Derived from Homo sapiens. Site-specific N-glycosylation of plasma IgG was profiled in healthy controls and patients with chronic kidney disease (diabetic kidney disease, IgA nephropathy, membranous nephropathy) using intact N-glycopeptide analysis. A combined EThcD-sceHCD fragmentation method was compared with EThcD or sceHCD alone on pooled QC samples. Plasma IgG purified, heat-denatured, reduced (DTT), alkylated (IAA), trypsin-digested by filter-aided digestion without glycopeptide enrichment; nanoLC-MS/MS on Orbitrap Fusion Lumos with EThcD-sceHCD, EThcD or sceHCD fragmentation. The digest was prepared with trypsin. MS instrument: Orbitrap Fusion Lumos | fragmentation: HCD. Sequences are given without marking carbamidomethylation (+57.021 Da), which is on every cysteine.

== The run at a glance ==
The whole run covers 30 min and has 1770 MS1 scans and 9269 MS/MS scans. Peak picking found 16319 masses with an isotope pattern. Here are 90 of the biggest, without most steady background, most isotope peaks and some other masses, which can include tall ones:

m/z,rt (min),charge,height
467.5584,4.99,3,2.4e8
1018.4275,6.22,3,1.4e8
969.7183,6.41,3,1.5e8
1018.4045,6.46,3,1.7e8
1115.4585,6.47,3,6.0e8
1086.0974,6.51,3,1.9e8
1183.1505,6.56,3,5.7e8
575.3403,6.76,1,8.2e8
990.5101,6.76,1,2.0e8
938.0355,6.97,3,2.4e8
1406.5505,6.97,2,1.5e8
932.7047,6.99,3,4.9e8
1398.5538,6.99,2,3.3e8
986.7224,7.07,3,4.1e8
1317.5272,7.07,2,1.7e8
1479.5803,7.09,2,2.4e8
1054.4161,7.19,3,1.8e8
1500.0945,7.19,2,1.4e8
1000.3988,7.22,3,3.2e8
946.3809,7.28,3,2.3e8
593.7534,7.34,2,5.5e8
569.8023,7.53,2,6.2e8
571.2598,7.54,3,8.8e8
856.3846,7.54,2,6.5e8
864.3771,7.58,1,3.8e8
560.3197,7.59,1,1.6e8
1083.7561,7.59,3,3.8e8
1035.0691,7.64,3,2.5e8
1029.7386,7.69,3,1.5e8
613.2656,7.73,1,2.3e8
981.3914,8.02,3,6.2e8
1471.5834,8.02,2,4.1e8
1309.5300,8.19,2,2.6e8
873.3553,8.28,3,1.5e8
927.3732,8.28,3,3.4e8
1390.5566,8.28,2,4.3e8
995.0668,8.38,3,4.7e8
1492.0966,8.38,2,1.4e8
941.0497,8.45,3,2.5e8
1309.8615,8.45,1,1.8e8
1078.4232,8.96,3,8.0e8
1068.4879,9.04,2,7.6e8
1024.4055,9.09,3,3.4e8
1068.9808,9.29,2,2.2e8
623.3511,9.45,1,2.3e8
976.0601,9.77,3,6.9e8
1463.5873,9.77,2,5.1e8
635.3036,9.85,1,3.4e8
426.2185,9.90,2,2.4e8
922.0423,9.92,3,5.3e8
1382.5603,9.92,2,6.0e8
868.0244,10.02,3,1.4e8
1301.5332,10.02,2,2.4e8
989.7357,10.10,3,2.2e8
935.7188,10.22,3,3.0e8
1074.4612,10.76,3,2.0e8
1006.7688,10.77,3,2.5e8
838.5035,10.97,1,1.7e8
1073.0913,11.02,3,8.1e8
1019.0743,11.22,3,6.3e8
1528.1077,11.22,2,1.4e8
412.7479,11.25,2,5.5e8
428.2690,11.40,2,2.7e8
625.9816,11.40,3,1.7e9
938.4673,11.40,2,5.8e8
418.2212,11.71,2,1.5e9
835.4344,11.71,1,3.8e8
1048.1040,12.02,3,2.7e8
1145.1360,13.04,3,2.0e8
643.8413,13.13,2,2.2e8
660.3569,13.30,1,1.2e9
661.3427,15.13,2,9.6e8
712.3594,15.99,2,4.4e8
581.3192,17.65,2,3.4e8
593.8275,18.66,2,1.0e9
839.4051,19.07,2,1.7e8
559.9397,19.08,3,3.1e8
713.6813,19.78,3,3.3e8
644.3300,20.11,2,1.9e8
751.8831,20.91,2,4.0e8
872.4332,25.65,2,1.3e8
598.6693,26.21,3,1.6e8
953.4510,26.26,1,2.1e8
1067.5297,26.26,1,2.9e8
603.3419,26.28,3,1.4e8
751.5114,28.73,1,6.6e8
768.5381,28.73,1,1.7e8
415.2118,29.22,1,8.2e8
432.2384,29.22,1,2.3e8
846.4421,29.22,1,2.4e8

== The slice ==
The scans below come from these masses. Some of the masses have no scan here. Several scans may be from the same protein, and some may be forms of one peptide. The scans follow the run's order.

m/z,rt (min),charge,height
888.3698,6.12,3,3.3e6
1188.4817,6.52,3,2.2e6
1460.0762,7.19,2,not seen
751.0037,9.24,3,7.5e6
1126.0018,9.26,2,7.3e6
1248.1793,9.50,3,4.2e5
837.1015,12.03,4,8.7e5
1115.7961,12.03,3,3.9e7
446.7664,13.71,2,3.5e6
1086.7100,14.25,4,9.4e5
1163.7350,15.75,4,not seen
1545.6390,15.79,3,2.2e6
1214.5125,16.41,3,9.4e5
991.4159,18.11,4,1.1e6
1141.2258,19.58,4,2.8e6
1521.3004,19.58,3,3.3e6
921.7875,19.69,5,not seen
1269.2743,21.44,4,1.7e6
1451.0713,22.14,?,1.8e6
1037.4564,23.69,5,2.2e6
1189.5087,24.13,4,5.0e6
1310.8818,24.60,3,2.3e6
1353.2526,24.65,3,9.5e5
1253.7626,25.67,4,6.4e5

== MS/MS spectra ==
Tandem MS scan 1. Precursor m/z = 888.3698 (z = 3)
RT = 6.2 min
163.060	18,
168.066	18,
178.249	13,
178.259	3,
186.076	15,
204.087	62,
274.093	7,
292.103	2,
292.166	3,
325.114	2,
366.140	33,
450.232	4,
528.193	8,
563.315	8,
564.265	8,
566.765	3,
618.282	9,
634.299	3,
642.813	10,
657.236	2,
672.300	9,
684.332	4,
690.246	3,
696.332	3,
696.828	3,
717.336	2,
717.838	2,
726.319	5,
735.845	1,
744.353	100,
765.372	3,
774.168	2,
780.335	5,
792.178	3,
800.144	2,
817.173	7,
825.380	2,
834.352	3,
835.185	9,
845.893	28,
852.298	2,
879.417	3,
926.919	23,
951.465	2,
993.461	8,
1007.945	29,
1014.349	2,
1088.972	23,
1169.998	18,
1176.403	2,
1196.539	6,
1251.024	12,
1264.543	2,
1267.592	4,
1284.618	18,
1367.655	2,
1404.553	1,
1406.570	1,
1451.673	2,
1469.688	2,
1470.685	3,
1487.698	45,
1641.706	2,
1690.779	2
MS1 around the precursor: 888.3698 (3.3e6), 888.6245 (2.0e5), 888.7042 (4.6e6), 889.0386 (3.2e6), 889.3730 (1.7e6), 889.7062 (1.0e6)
Fragment matches: Y1^2 at 744.353; ox HexNAc at 204.087; Y1 at 1487.698; ox HexHexNAc at 366.140; Y4^2 at 1007.945; Y2^2 at 845.893; Y5^2 at 1088.972; Y3^2 at 926.919; ox HexNAc-2H2O at 168.066; Y0 at 1284.618; ox HexNAc-H2O at 186.076; Y0^2 at 642.813; Y4^3 at 672.300; Y3^3 at 618.282; ox Hex2HexNAc at 528.193; Y2^3 at 564.265; y5 at 563.315; y9 at 993.461; Y5^3 at 726.319; y4 at 450.232; y7 at 765.372; y8 at 879.417; b2 at 292.166; Y2 at 1690.779
Putative IDs:
  YKNNSDISSTR plus an N-glycan near 1378 Da; its composition is open (90%)

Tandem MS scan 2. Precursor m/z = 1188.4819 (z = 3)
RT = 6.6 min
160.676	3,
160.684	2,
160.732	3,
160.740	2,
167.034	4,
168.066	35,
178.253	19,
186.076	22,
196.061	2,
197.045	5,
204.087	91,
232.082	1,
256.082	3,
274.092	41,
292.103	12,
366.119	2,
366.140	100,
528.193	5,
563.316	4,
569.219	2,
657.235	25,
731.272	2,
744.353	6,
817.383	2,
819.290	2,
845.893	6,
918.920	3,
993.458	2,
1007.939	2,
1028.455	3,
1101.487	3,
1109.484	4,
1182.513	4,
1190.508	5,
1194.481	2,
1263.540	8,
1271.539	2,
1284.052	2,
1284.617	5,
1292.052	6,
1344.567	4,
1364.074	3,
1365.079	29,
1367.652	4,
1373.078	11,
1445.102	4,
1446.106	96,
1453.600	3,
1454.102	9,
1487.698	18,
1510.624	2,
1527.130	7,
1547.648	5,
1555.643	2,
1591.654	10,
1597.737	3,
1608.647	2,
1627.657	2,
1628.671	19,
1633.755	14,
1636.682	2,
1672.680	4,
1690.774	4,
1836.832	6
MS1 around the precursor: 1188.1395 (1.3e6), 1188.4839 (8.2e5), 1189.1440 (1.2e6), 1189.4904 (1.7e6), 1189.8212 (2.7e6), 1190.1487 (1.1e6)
Fragment matches: ox HexHexNAc at 366.140; ox HexNAc at 204.087; ox NeuAc-H2O at 274.092; ox HexNAc-2H2O at 168.066; ox HexHexNAcNeuAc at 657.235; ox HexNAc-H2O at 186.076; Y1 at 1487.698; ox NeuAc at 292.103; Y2^2 at 845.893; Y1^2 at 744.353; Y0 at 1284.617; ox Hex2HexNAc at 528.193; Y2 at 1690.774; y5 at 563.316; b7-18 at 817.383; Y4^2 at 1007.939; y9 at 993.458
Putative IDs:
  YKNNSDISSTR with an N-glycan of about 2279 Da, composition not settled (90%)

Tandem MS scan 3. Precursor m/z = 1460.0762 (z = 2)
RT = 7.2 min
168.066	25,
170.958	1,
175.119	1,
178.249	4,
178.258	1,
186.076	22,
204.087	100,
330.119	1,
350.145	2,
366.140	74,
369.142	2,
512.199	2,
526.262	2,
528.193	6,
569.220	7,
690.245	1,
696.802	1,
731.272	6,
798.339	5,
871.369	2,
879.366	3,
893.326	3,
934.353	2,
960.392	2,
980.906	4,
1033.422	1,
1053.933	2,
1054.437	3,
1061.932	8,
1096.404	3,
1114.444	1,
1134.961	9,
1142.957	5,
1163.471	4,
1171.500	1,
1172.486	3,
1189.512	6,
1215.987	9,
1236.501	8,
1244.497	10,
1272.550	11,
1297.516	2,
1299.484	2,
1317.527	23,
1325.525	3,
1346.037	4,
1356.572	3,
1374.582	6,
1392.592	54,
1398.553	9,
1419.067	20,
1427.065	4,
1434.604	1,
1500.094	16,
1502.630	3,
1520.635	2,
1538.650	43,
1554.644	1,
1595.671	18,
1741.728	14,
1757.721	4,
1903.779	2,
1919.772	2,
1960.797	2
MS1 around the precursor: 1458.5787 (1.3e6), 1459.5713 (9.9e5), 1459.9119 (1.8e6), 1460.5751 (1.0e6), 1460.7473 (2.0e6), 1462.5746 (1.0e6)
Fragment matches: ox HexNAc at 204.087; ox HexHexNAc at 366.140; Y1 at 1392.592; Y1+Fuc at 1538.650; ox HexNAc-2H2O at 168.066; ox HexNAc-H2O at 186.076; Y2 at 1595.671; Y2+Fuc at 1741.728; Y0 at 1189.512; ox Hex2HexNAc at 528.193; Y2^2 at 798.339; Y3 at 1757.721; Y3^2 at 879.366; y4 at 526.262; Y4^2 at 960.392; ox HexHexNAcFuc at 512.199; b3-18 at 369.142; Y4 at 1919.772; Y2+Fuc^2 at 871.369; Y1^2 at 696.802; y1 at 175.119
Putative IDs:
  EEQYN[Glycan:HexNAc3Hex6Fuc1]STYR at M+2 (90%)

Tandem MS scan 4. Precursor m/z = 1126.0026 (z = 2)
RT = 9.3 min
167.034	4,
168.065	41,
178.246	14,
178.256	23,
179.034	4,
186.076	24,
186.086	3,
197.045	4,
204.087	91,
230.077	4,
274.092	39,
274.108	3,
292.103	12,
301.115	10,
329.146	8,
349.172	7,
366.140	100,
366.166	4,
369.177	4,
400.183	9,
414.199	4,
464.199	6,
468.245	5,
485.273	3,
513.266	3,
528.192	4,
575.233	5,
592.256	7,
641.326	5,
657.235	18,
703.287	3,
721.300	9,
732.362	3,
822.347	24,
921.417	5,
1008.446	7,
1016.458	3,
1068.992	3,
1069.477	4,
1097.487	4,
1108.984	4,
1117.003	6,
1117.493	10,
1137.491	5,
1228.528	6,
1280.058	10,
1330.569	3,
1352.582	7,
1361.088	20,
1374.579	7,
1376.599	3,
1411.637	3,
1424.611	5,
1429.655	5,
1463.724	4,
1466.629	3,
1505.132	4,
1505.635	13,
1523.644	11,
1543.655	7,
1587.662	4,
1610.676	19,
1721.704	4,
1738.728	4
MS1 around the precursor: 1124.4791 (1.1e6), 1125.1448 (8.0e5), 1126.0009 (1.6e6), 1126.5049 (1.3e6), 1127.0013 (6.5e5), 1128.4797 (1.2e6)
Fragment matches: y7 at 822.347; y15 at 1610.676; y14-18 at 1505.635; y14 at 1523.644; precursor-17^2 at 1117.493; internal DNA at 301.115; b4 at 400.183; y6 at 721.300; b3 at 329.146; y5 at 592.256; y9 at 1008.446; y12 at 1352.582; y3 at 349.172; y4 at 464.199; precursor-18^2 at 1117.003; y10 at 1137.491; y5-17 at 575.233; b6 at 641.326; y8 at 921.417; b14 at 1429.655; y16 at 1738.728; b11-17 at 1097.487; y16-17 at 1721.704; internal DNAL at 414.199; b5 at 513.266; b14-18 at 1411.637; y13 at 1466.629; y6-18 at 703.287; a5 at 485.273
Putative IDs:
  VDNALQSGNSQESVTEQDSKD (99%)

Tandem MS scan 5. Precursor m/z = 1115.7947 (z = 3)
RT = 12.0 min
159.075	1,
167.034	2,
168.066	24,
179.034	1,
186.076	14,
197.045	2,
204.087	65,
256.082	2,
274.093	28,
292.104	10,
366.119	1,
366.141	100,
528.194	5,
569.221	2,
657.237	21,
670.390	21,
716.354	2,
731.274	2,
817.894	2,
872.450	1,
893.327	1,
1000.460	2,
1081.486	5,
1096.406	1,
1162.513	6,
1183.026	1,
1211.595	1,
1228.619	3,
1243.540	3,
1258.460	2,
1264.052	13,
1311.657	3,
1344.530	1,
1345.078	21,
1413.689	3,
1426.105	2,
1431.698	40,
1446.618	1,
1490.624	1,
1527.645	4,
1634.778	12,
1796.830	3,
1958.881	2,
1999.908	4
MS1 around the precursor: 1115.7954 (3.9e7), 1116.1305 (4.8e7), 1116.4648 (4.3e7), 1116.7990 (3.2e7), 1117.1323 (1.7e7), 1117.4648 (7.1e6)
Fragment matches: ox HexHexNAc at 366.141; ox HexNAc at 204.087; Y1 at 1431.698; ox NeuAc-H2O at 274.093; ox HexNAc-2H2O at 168.066; ox HexHexNAcNeuAc at 657.237; y6 at 670.390; ox HexNAc-H2O at 186.076; Y2 at 1634.778; ox NeuAc at 292.104; ox Hex2HexNAc at 528.194; Y0 at 1228.619; Y3 at 1796.830; Y4 at 1958.881; Y2^2 at 817.894; Y1^2 at 716.354; y8 at 872.450
Putative IDs:
  EN[Glycan:HexNAc5Hex5NeuAc1]ISDPTSPLR (90%)

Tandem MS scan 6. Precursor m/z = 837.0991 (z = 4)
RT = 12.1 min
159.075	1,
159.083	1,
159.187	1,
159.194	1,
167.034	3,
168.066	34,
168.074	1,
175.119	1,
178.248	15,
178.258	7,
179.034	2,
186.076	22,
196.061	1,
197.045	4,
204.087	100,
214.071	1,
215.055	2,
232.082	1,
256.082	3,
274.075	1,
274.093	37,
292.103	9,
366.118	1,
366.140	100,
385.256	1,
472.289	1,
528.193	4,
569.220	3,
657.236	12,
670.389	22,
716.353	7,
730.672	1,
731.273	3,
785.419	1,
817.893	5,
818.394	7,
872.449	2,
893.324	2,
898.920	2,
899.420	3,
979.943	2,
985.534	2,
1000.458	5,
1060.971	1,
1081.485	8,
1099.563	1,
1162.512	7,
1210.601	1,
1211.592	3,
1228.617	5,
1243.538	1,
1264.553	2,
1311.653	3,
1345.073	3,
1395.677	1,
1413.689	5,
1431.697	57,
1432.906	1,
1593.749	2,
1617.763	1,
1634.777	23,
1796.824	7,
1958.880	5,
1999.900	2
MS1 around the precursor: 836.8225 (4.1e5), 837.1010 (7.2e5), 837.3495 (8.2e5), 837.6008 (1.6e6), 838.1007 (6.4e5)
Fragment matches: ox HexHexNAc at 366.140; ox HexNAc at 204.087; Y1 at 1431.697; ox NeuAc-H2O at 274.093; ox HexNAc-2H2O at 168.066; Y2 at 1634.777; y6 at 670.389; ox HexNAc-H2O at 186.076; ox HexHexNAcNeuAc at 657.236; ox NeuAc at 292.103; Y2^2+i at 818.394; Y3 at 1796.824; Y1^2 at 716.353; Y0 at 1228.617; Y4 at 1958.880; Y2^2 at 817.893; ox Hex2HexNAc at 528.193; Y3^2+i at 899.420; Y3^2 at 898.920; Y4^2 at 979.943; y8 at 872.449; y9 at 985.534; Y5^2 at 1060.971; y7 at 785.419; y4 at 472.289; y3 at 385.256; y1 at 175.119
Putative IDs:
  EN[Glycan:HexNAc5Hex5NeuAc1]ISDPTSPLR (90%)

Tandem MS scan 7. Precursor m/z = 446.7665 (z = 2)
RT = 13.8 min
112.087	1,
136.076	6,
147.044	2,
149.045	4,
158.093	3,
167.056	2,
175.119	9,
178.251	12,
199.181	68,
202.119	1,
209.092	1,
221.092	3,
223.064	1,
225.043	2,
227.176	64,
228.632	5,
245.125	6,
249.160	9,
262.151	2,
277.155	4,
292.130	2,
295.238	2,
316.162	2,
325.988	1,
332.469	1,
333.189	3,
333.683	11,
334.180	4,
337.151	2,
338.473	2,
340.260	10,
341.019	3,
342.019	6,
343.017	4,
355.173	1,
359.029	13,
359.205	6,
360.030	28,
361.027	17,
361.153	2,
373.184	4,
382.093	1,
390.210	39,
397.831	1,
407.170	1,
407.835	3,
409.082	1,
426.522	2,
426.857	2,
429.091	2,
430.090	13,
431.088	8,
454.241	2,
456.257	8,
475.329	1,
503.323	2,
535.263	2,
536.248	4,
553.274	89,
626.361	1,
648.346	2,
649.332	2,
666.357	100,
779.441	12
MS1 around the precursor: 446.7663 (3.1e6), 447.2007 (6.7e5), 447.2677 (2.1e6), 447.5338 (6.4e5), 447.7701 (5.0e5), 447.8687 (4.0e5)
Fragment matches: y5 at 666.357; y4 at 553.274; a2 at 199.181; b2 at 227.176; y6 at 779.441; y5^2 at 333.683; b3 at 340.260; y1 at 175.119; y2-17 at 245.125; imm. Y at 136.076; y4-17 at 536.248; y1-17 at 158.093; y2 at 262.151; internal QY at 292.130; y5-17 at 649.332; y4-18 at 535.263; y5-18 at 648.346; imm. R-17 at 112.087
Putative IDs:
  LLIQYSR (80%)
  LLIYQSR (20%)

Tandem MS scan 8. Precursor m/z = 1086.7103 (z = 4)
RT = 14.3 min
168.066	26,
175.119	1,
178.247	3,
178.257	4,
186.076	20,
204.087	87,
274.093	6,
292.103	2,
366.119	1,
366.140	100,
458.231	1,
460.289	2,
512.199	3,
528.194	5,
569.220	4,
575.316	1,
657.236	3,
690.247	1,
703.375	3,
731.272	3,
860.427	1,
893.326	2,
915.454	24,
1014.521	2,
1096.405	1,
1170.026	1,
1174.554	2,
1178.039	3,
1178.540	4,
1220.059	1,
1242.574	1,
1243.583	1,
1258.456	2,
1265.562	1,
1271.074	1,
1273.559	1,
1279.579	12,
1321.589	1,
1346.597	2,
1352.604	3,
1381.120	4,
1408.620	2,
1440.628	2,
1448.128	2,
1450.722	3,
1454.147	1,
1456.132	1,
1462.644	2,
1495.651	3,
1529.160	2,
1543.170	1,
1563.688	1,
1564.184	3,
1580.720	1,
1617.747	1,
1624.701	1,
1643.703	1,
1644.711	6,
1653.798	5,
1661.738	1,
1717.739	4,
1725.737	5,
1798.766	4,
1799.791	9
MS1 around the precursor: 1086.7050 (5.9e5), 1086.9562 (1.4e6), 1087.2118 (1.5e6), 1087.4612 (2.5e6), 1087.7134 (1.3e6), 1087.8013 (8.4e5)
Fragment matches: ox HexHexNAc at 366.140; ox HexNAc at 204.087; ox HexNAc-2H2O at 168.066; y8 at 915.454; ox HexNAc-H2O at 186.076; Y1^2 at 1279.579; ox Hex2HexNAc at 528.194; Y0^2+i at 1178.540; Y2^2 at 1381.120; Y0^2 at 1178.039; y13 at 1495.651; y6 at 703.375; y4 at 460.289; y10 at 1174.554; y12 at 1408.620; b13 at 1440.628; y9 at 1014.521; y1 at 175.119; y5 at 575.316; b8 at 860.427; Y4^2 at 1543.170; y11 at 1321.589; y8^2 at 458.231
Putative IDs:
  GLTFQQNASSM[Oxidation]CVPDQDTAIR, glycosylated (about 1988 Da of glycan, composition uncertain), taking the precursor as the M+1 isotope peak (90%)

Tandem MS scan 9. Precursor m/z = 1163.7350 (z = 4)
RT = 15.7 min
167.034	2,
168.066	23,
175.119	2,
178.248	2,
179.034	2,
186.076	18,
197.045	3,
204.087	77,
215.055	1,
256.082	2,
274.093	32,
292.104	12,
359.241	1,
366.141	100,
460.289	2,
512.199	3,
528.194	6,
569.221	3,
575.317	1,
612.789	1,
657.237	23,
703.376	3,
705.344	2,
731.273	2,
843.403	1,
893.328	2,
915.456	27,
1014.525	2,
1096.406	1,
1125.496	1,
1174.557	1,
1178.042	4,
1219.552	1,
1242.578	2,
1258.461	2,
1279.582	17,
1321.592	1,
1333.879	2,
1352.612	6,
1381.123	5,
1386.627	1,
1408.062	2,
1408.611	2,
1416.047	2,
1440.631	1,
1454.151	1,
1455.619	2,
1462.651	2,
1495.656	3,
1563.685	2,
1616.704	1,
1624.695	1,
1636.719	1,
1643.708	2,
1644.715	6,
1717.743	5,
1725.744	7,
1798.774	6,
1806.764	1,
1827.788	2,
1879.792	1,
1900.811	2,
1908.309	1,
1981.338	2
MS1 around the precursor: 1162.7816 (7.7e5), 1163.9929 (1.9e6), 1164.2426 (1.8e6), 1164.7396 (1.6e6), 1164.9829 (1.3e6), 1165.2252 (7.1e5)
Fragment matches: ox HexHexNAc at 366.141; ox HexNAc at 204.087; y8 at 915.456; ox HexNAc-2H2O at 168.066; ox HexNAc-H2O at 186.076; Y1^2 at 1279.582; Y1+Fuc^2 at 1352.612; ox Hex2HexNAc at 528.194; Y2^2 at 1381.123; Y0^2 at 1178.042; ox HexHexNAcFuc at 512.199; y6 at 703.376; y13 at 1495.656; y4 at 460.289; y12 at 1408.611; y9 at 1014.525; y1 at 175.119; b13 at 1440.631; y10 at 1174.557; Y2+Fuc^2 at 1454.151; y5 at 575.317; b8-17 at 843.403; y11 at 1321.592; y3 at 359.241
Putative IDs:
  GLTFQQNASSM[Oxidation]CVPDQDTAIR plus an N-glycan near 2296 Da; its composition is open, taking the precursor as the M+1 isotope peak (90%)

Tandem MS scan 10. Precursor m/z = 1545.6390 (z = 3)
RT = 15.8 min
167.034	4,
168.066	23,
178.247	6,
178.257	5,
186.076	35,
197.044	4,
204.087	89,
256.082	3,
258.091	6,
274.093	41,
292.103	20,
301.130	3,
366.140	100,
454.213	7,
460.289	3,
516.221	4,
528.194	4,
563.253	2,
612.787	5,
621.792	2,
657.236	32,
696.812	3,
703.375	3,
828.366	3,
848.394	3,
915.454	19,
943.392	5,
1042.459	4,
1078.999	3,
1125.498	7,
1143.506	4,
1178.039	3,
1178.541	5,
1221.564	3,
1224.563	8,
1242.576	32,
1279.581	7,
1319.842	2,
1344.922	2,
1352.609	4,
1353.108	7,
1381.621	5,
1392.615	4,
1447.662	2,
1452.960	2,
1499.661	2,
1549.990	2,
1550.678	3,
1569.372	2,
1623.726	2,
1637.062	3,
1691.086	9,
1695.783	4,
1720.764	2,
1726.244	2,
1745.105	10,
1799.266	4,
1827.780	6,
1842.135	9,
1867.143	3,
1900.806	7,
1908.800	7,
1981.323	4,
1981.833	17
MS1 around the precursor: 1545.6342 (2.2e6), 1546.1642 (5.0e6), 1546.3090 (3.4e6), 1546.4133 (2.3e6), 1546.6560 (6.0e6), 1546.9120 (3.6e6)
Fragment matches: no assignments
Putative IDs: no peptide assigned

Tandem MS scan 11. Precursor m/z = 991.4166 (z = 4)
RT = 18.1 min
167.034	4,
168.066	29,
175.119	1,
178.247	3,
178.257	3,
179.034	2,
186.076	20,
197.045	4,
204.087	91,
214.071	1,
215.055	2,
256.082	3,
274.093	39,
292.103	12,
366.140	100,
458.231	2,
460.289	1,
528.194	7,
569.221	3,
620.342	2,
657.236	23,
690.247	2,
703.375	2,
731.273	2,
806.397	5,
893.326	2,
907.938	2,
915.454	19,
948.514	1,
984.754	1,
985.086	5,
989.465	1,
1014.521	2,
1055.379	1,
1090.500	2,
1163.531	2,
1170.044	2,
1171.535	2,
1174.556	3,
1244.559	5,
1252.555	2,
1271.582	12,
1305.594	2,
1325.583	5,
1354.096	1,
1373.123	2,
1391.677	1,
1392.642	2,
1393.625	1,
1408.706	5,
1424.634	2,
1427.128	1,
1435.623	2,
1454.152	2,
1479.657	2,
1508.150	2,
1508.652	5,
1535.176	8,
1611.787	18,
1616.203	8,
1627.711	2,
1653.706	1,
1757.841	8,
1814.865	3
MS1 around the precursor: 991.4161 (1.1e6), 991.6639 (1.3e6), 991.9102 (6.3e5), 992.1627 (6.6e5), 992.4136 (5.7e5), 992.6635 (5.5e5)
Fragment matches: ox HexHexNAc at 366.140; ox HexNAc at 204.087; ox HexNAc-2H2O at 168.066; ox HexNAc-H2O at 186.076; y8 at 915.454; Y1^2 at 1271.582; Y4^2 at 1535.176; Y5^2 at 1616.203; ox Hex2HexNAc at 528.194; y10 at 1174.556; Y3^2 at 1454.152; y6 at 703.375; Y0^2 at 1170.044; y13 at 1479.657; y9 at 1014.521; y8^2 at 458.231; Y2^2 at 1373.123; b13 at 1424.634; y11 at 1305.594; y4 at 460.289; y1 at 175.119
Putative IDs:
  GLTFQQNASSMCVPDQDTAIR, glycosylated (about 1623 Da of glycan, composition uncertain), taking the precursor as the M+1 isotope peak (90%)

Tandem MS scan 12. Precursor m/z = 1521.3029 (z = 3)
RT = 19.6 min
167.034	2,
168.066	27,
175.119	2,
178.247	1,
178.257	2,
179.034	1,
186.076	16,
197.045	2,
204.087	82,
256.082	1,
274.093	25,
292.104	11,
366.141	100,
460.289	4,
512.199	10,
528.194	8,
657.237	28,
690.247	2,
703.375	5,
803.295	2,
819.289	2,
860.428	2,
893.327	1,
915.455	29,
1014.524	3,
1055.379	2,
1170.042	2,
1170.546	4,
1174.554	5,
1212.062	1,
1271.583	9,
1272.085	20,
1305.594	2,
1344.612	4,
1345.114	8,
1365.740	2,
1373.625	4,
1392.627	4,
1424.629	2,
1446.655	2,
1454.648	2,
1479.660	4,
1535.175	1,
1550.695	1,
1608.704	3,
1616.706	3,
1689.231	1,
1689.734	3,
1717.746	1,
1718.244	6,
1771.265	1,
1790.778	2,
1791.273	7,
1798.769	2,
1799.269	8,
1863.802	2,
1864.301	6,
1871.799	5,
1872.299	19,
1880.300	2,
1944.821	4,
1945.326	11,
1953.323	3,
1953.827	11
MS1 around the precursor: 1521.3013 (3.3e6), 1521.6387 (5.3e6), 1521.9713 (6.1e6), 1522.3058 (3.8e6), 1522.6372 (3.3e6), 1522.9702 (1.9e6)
Fragment matches: ox HexHexNAc at 366.141; ox HexNAc at 204.087; y8 at 915.455; ox HexHexNAcNeuAc at 657.237; ox HexNAc-2H2O at 168.066; ox NeuAc-H2O at 274.093; Y1^2+i at 1272.085; ox HexNAc-H2O at 186.076; ox NeuAc at 292.104; ox HexHexNAcFuc at 512.199; Y1^2 at 1271.583; ox Hex2HexNAc at 528.194; Y1+Fuc^2+i at 1345.114; y6 at 703.375; y10 at 1174.554; Y0^2+i at 1170.546; y4 at 460.289; y12 at 1392.627; y13 at 1479.660; Y1+Fuc^2 at 1344.612; y9 at 1014.524; Y0^2 at 1170.042; y11 at 1305.594; b13 at 1424.629; b8 at 860.428; y1 at 175.119; Y4^2 at 1535.175; y14 at 1550.695
Putative IDs:
  GLTFQQN[Glycan:HexNAc4Hex6Fuc1NeuAc1]ASSMCVPDQDTAIR at M+1 (90%)

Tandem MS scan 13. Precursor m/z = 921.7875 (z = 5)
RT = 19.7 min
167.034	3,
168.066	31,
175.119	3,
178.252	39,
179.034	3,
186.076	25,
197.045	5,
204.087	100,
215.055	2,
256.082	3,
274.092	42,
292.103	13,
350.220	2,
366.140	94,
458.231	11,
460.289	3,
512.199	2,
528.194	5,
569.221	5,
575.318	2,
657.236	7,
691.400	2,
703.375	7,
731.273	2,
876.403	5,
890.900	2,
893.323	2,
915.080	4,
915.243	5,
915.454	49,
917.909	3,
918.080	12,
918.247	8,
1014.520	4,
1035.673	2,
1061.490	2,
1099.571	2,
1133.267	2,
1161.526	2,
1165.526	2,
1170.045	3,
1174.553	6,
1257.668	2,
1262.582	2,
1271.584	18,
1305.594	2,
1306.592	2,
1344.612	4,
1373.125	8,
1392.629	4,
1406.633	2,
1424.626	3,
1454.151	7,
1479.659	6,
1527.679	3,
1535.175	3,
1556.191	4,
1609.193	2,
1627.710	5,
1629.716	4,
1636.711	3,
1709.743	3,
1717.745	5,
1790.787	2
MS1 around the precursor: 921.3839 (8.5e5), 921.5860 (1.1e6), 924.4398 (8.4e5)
Fragment matches: ox HexNAc at 204.087; ox HexHexNAc at 366.140; y8 at 915.454; ox HexNAc-2H2O at 168.066; ox HexNAc-H2O at 186.076; Y1^2 at 1271.584; y8^2 at 458.231; Y2^2 at 1373.125; Y3^2 at 1454.151; y6 at 703.375; y10 at 1174.553; y13 at 1479.659; ox Hex2HexNAc at 528.194; y9 at 1014.520; Y1+Fuc^2 at 1344.612; y12 at 1392.629; b15 at 1636.711; Y4^2 at 1535.175; b13 at 1424.626; y4 at 460.289; y1 at 175.119; Y0^2 at 1170.045; y11+i at 1306.592; b13-18 at 1406.633; y11 at 1305.594; b11 at 1165.526; ox HexHexNAcFuc at 512.199; y5 at 575.318
Putative IDs:
  GLTFQQNASSMCVPDQDTAIR plus an N-glycan near 2264 Da; its composition is open, taking the precursor as the M+2 isotope peak (90%)

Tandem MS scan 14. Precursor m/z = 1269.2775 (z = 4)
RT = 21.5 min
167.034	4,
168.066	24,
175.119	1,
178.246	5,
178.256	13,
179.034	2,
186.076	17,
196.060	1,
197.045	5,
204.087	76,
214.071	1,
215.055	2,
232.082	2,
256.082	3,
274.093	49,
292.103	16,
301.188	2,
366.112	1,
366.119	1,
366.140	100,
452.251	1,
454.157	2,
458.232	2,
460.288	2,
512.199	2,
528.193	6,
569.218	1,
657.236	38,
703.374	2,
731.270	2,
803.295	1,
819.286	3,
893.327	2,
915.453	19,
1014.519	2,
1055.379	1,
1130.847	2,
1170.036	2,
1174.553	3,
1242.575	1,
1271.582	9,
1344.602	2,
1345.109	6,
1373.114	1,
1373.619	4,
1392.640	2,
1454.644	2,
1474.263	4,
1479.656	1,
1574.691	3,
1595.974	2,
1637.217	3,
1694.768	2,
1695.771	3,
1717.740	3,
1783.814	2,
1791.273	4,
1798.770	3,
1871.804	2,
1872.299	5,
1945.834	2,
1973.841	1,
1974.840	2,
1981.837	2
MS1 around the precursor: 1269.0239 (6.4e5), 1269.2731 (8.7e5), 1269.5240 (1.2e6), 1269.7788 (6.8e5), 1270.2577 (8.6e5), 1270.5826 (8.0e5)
Fragment matches: ox HexHexNAc at 366.140; ox HexNAc at 204.087; ox NeuAc-H2O at 274.093; ox HexHexNAcNeuAc at 657.236; ox HexNAc-2H2O at 168.066; y8 at 915.453; ox HexNAc-H2O at 186.076; ox NeuAc at 292.103; Y1^2 at 1271.582; ox Hex2HexNAc at 528.193; Y1+Fuc^2+i at 1345.109; Y2^2+i at 1373.619; y10 at 1174.553; Y1+Fuc^2 at 1344.602; ox HexHexNAcFuc at 512.199; y9 at 1014.519; y6 at 703.374; y4 at 460.288; Y0^2 at 1170.036; y8^2 at 458.232; Y2^2 at 1373.114; y1 at 175.119; y13 at 1479.656
Putative IDs:
  GLTFQQNASSMCVPDQDTAIR with an N-glycan of about 2733 Da, composition not settled, taking the precursor as the M+2 isotope peak (90%)

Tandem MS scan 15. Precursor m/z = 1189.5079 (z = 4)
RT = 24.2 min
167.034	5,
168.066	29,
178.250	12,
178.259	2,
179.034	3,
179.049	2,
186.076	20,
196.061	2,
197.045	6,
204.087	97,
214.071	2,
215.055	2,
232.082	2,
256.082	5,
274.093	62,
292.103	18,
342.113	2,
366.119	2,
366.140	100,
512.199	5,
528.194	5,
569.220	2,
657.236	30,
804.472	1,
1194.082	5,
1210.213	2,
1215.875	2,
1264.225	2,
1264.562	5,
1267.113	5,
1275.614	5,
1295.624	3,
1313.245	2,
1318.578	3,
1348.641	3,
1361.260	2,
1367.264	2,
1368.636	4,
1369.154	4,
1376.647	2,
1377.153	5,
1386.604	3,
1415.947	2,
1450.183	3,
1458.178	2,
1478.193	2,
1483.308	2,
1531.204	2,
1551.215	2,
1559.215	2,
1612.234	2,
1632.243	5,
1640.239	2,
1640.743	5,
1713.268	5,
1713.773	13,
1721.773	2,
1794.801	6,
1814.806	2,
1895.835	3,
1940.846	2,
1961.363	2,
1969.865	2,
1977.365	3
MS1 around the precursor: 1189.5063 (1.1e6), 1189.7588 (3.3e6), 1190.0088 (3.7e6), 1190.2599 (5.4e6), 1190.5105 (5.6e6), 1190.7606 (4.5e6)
Fragment matches: no assignments
Putative IDs: none found

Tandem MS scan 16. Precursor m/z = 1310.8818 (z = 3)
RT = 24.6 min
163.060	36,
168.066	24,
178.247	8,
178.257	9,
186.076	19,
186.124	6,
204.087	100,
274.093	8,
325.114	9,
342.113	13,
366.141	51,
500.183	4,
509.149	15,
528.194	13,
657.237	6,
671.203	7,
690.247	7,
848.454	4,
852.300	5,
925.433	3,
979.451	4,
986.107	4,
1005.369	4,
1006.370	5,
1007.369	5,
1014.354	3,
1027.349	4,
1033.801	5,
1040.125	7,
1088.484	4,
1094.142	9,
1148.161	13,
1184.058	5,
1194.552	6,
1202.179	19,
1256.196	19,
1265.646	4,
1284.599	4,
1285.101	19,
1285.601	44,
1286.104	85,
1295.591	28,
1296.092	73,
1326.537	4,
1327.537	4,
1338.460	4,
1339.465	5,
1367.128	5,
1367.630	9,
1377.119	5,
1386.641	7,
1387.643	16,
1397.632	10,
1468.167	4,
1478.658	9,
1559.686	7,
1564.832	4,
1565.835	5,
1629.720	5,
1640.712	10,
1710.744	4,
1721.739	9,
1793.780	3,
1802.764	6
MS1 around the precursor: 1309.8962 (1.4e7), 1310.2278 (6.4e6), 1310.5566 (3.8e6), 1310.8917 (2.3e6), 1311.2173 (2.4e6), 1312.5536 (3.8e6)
Fragment matches: no assignments
Putative IDs: unidentified

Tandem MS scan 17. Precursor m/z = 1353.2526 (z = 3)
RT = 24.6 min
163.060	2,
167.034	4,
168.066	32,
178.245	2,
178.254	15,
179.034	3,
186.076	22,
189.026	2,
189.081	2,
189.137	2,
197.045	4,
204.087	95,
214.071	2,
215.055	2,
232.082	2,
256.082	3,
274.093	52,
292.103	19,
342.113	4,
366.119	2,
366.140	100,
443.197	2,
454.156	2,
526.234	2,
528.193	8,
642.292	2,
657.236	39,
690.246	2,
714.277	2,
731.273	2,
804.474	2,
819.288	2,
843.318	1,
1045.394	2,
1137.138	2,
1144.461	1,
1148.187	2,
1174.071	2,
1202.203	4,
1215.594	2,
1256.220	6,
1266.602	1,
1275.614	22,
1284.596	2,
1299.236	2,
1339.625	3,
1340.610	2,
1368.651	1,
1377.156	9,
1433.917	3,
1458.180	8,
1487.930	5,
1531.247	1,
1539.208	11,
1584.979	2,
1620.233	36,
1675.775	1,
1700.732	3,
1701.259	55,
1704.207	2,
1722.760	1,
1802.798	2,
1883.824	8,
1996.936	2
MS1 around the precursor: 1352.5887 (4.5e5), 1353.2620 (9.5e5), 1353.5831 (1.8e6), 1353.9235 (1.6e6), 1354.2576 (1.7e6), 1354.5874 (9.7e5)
Fragment matches: ox HexHexNAc at 366.140; ox HexNAc at 204.087; ox NeuAc-H2O at 274.093; ox HexHexNAcNeuAc at 657.236; Y5^2 at 1620.233; ox HexNAc-2H2O at 168.066; ox HexNAc-H2O at 186.076; Y1^2 at 1275.614; ox NeuAc at 292.103; Y4^2 at 1539.208; Y2^2 at 1377.156; ox Hex2HexNAc at 528.193; Y3^2 at 1458.180; y2 at 342.113; y6 at 714.277; b8 at 804.474; y9 at 1045.394; Y0^2 at 1174.071; y10 at 1144.461; y7 at 843.318
Putative IDs:
  LAGKPTHVN[Glycan:HexNAc3Hex5NeuAc1]VSVVMAEVDGTCY (90%)

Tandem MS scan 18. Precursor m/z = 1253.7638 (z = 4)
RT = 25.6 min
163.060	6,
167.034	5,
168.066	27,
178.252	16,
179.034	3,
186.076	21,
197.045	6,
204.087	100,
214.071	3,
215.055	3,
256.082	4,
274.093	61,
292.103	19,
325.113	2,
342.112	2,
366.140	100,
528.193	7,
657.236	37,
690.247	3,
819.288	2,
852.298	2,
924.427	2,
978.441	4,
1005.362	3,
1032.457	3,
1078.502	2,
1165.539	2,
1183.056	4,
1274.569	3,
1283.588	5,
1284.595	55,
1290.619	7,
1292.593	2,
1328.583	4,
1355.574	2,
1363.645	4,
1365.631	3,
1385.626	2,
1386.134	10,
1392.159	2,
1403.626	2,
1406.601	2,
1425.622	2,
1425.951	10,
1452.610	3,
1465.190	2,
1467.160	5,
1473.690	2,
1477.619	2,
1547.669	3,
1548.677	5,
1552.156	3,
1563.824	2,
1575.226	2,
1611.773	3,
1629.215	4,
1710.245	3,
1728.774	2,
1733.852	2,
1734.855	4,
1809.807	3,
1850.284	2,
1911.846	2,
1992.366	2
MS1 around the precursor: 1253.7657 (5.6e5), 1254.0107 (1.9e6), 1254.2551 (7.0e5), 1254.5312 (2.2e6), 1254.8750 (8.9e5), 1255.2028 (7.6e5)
Fragment matches: no assignments
Putative IDs: no peptide assigned

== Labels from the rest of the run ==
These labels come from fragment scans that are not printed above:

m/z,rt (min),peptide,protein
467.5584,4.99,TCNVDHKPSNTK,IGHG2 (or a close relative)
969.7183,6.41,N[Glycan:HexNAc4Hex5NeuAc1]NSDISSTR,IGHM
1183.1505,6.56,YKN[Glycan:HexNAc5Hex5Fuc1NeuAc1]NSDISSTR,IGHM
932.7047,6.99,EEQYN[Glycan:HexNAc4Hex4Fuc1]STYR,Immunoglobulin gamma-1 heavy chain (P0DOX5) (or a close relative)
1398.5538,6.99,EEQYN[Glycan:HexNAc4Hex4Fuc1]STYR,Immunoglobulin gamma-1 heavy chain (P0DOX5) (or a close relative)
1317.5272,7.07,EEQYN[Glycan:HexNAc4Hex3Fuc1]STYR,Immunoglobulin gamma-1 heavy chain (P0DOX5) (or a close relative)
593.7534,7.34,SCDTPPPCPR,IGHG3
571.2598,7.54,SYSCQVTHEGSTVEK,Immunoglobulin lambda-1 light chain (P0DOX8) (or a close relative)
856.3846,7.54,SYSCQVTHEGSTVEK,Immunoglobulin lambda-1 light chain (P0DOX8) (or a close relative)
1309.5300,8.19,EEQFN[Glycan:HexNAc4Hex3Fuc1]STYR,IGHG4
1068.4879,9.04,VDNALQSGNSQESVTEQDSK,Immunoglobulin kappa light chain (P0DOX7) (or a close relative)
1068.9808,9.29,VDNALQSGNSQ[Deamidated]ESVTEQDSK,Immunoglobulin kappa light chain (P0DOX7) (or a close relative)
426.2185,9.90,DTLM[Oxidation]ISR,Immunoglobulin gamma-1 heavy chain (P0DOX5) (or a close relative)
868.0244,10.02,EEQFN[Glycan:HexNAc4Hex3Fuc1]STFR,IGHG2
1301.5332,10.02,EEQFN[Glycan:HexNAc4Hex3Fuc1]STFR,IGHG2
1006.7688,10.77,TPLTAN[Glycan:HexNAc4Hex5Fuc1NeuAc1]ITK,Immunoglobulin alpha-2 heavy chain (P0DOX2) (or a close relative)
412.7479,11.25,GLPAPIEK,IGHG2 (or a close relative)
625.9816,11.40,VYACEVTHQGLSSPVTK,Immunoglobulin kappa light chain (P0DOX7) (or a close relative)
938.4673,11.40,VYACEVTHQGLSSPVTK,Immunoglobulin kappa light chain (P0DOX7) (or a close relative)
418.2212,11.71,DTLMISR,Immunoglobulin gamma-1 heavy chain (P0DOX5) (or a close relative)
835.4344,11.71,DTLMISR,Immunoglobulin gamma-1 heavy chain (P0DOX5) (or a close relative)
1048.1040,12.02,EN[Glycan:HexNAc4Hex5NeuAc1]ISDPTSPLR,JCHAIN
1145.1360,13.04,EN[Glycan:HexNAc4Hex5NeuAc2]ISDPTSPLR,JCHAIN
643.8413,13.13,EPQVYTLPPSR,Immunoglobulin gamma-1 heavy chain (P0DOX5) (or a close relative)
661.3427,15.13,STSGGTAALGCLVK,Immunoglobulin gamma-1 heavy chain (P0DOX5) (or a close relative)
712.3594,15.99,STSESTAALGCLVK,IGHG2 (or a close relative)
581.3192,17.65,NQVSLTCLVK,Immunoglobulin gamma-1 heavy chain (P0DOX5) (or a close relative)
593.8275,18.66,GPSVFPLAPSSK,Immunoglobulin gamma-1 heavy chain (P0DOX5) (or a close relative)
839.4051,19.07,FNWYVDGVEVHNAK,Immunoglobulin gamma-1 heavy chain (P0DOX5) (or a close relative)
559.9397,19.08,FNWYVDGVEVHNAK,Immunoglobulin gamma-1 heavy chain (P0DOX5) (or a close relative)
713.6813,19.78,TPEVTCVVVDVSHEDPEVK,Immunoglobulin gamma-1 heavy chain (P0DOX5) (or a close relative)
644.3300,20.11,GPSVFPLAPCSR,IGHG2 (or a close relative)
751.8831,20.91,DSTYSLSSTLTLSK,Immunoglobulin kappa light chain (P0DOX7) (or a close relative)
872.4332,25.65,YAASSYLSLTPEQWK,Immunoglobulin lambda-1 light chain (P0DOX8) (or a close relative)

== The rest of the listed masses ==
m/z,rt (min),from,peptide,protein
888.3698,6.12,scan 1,"YKNNSDISSTR with an N-glycan of about 1378 Da, composition not settled",IGHM
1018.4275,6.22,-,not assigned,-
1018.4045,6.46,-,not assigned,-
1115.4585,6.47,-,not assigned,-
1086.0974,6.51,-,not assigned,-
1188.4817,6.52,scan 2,"YKNNSDISSTR, glycosylated (about 2279 Da of glycan, composition uncertain)",IGHM
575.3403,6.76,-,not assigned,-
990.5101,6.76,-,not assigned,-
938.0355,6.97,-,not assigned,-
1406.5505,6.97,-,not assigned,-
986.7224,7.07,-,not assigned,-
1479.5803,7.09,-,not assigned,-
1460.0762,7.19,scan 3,EEQYN[Glycan:HexNAc3Hex6Fuc1]STYR at M+2,Immunoglobulin gamma-1 heavy chain (P0DOX5) (or a close relative)
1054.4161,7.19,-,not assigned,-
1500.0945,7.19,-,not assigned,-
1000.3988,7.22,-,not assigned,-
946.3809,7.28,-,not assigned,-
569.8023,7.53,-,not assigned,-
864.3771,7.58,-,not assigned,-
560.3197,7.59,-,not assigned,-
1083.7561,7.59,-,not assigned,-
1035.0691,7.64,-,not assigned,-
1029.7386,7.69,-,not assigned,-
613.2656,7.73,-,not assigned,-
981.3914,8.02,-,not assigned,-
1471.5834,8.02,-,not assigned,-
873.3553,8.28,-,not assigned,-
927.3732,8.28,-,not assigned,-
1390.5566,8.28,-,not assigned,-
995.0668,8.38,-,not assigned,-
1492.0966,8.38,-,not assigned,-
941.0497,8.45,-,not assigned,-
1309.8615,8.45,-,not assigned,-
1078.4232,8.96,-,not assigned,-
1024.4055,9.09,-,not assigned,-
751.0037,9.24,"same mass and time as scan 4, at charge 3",VDNALQSGNSQESVTEQDSKD,Immunoglobulin kappa light chain (P0DOX7) (or a close relative)
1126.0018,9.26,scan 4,VDNALQSGNSQESVTEQDSKD,Immunoglobulin kappa light chain (P0DOX7) (or a close relative)
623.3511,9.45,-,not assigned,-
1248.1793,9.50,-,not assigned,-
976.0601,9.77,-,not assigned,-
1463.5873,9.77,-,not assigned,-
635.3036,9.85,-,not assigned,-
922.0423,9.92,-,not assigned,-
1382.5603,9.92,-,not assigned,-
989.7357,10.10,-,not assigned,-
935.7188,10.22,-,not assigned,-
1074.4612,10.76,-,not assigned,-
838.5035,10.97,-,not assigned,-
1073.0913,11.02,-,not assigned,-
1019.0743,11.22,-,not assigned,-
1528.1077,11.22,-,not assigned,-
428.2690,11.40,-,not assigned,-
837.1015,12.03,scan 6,EN[Glycan:HexNAc5Hex5NeuAc1]ISDPTSPLR,JCHAIN
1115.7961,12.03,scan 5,EN[Glycan:HexNAc5Hex5NeuAc1]ISDPTSPLR,JCHAIN
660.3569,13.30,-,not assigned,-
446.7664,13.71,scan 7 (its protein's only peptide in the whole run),LLIQYSR (uncertain),"ABCC2, if the peptide is right (rests on one peptide)"
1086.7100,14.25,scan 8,"GLTFQQNASSM[Oxidation]CVPDQDTAIR with an N-glycan of about 1988 Da, composition not settled, taking the precursor as the M+1 isotope peak",IGHM (or a close relative)
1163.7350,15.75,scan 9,"GLTFQQNASSM[Oxidation]CVPDQDTAIR carrying about 2296 Da of N-glycan of unsettled composition, taking the precursor as the M+1 isotope peak",IGHM (or a close relative)
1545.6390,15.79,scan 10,not assigned,-
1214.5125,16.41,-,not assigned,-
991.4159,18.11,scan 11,"GLTFQQNASSMCVPDQDTAIR carrying about 1623 Da of N-glycan of unsettled composition, taking the precursor as the M+1 isotope peak",IGHM (or a close relative)
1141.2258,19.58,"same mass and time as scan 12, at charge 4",GLTFQQN[Glycan:HexNAc4Hex6Fuc1NeuAc1]ASSMCVPDQDTAIR at M+1,IGHM (or a close relative)
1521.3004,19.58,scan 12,GLTFQQN[Glycan:HexNAc4Hex6Fuc1NeuAc1]ASSMCVPDQDTAIR at M+1,IGHM (or a close relative)
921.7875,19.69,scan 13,"GLTFQQNASSMCVPDQDTAIR with an N-glycan of about 2264 Da, composition not settled, taking the precursor as the M+2 isotope peak",IGHM (or a close relative)
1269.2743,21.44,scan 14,"GLTFQQNASSMCVPDQDTAIR plus an N-glycan near 2733 Da; its composition is open, taking the precursor as the M+2 isotope peak",IGHM (or a close relative)
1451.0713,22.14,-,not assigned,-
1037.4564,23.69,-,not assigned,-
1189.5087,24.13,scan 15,not assigned,-
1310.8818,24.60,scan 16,not assigned,-
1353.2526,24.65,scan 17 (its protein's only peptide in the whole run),LAGKPTHVN[Glycan:HexNAc3Hex5NeuAc1]VSVVMAEVDGTCY,IGHA1 (rests on one peptide)
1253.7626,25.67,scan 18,not assigned,-
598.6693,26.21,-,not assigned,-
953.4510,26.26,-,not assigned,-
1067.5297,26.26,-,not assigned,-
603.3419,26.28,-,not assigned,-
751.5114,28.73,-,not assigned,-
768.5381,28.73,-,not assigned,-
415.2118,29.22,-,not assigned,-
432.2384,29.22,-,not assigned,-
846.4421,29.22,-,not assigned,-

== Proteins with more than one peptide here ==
- Scans 1, 2, 8, 9, 11, 12, 13 and 14: 2 peptides of Immunoglobulin heavy constant mu (IGHM, P01871). These scans cover residues 44-54 and 203-223 of its 474 residues. 1 of the peptides could also come from a close relative.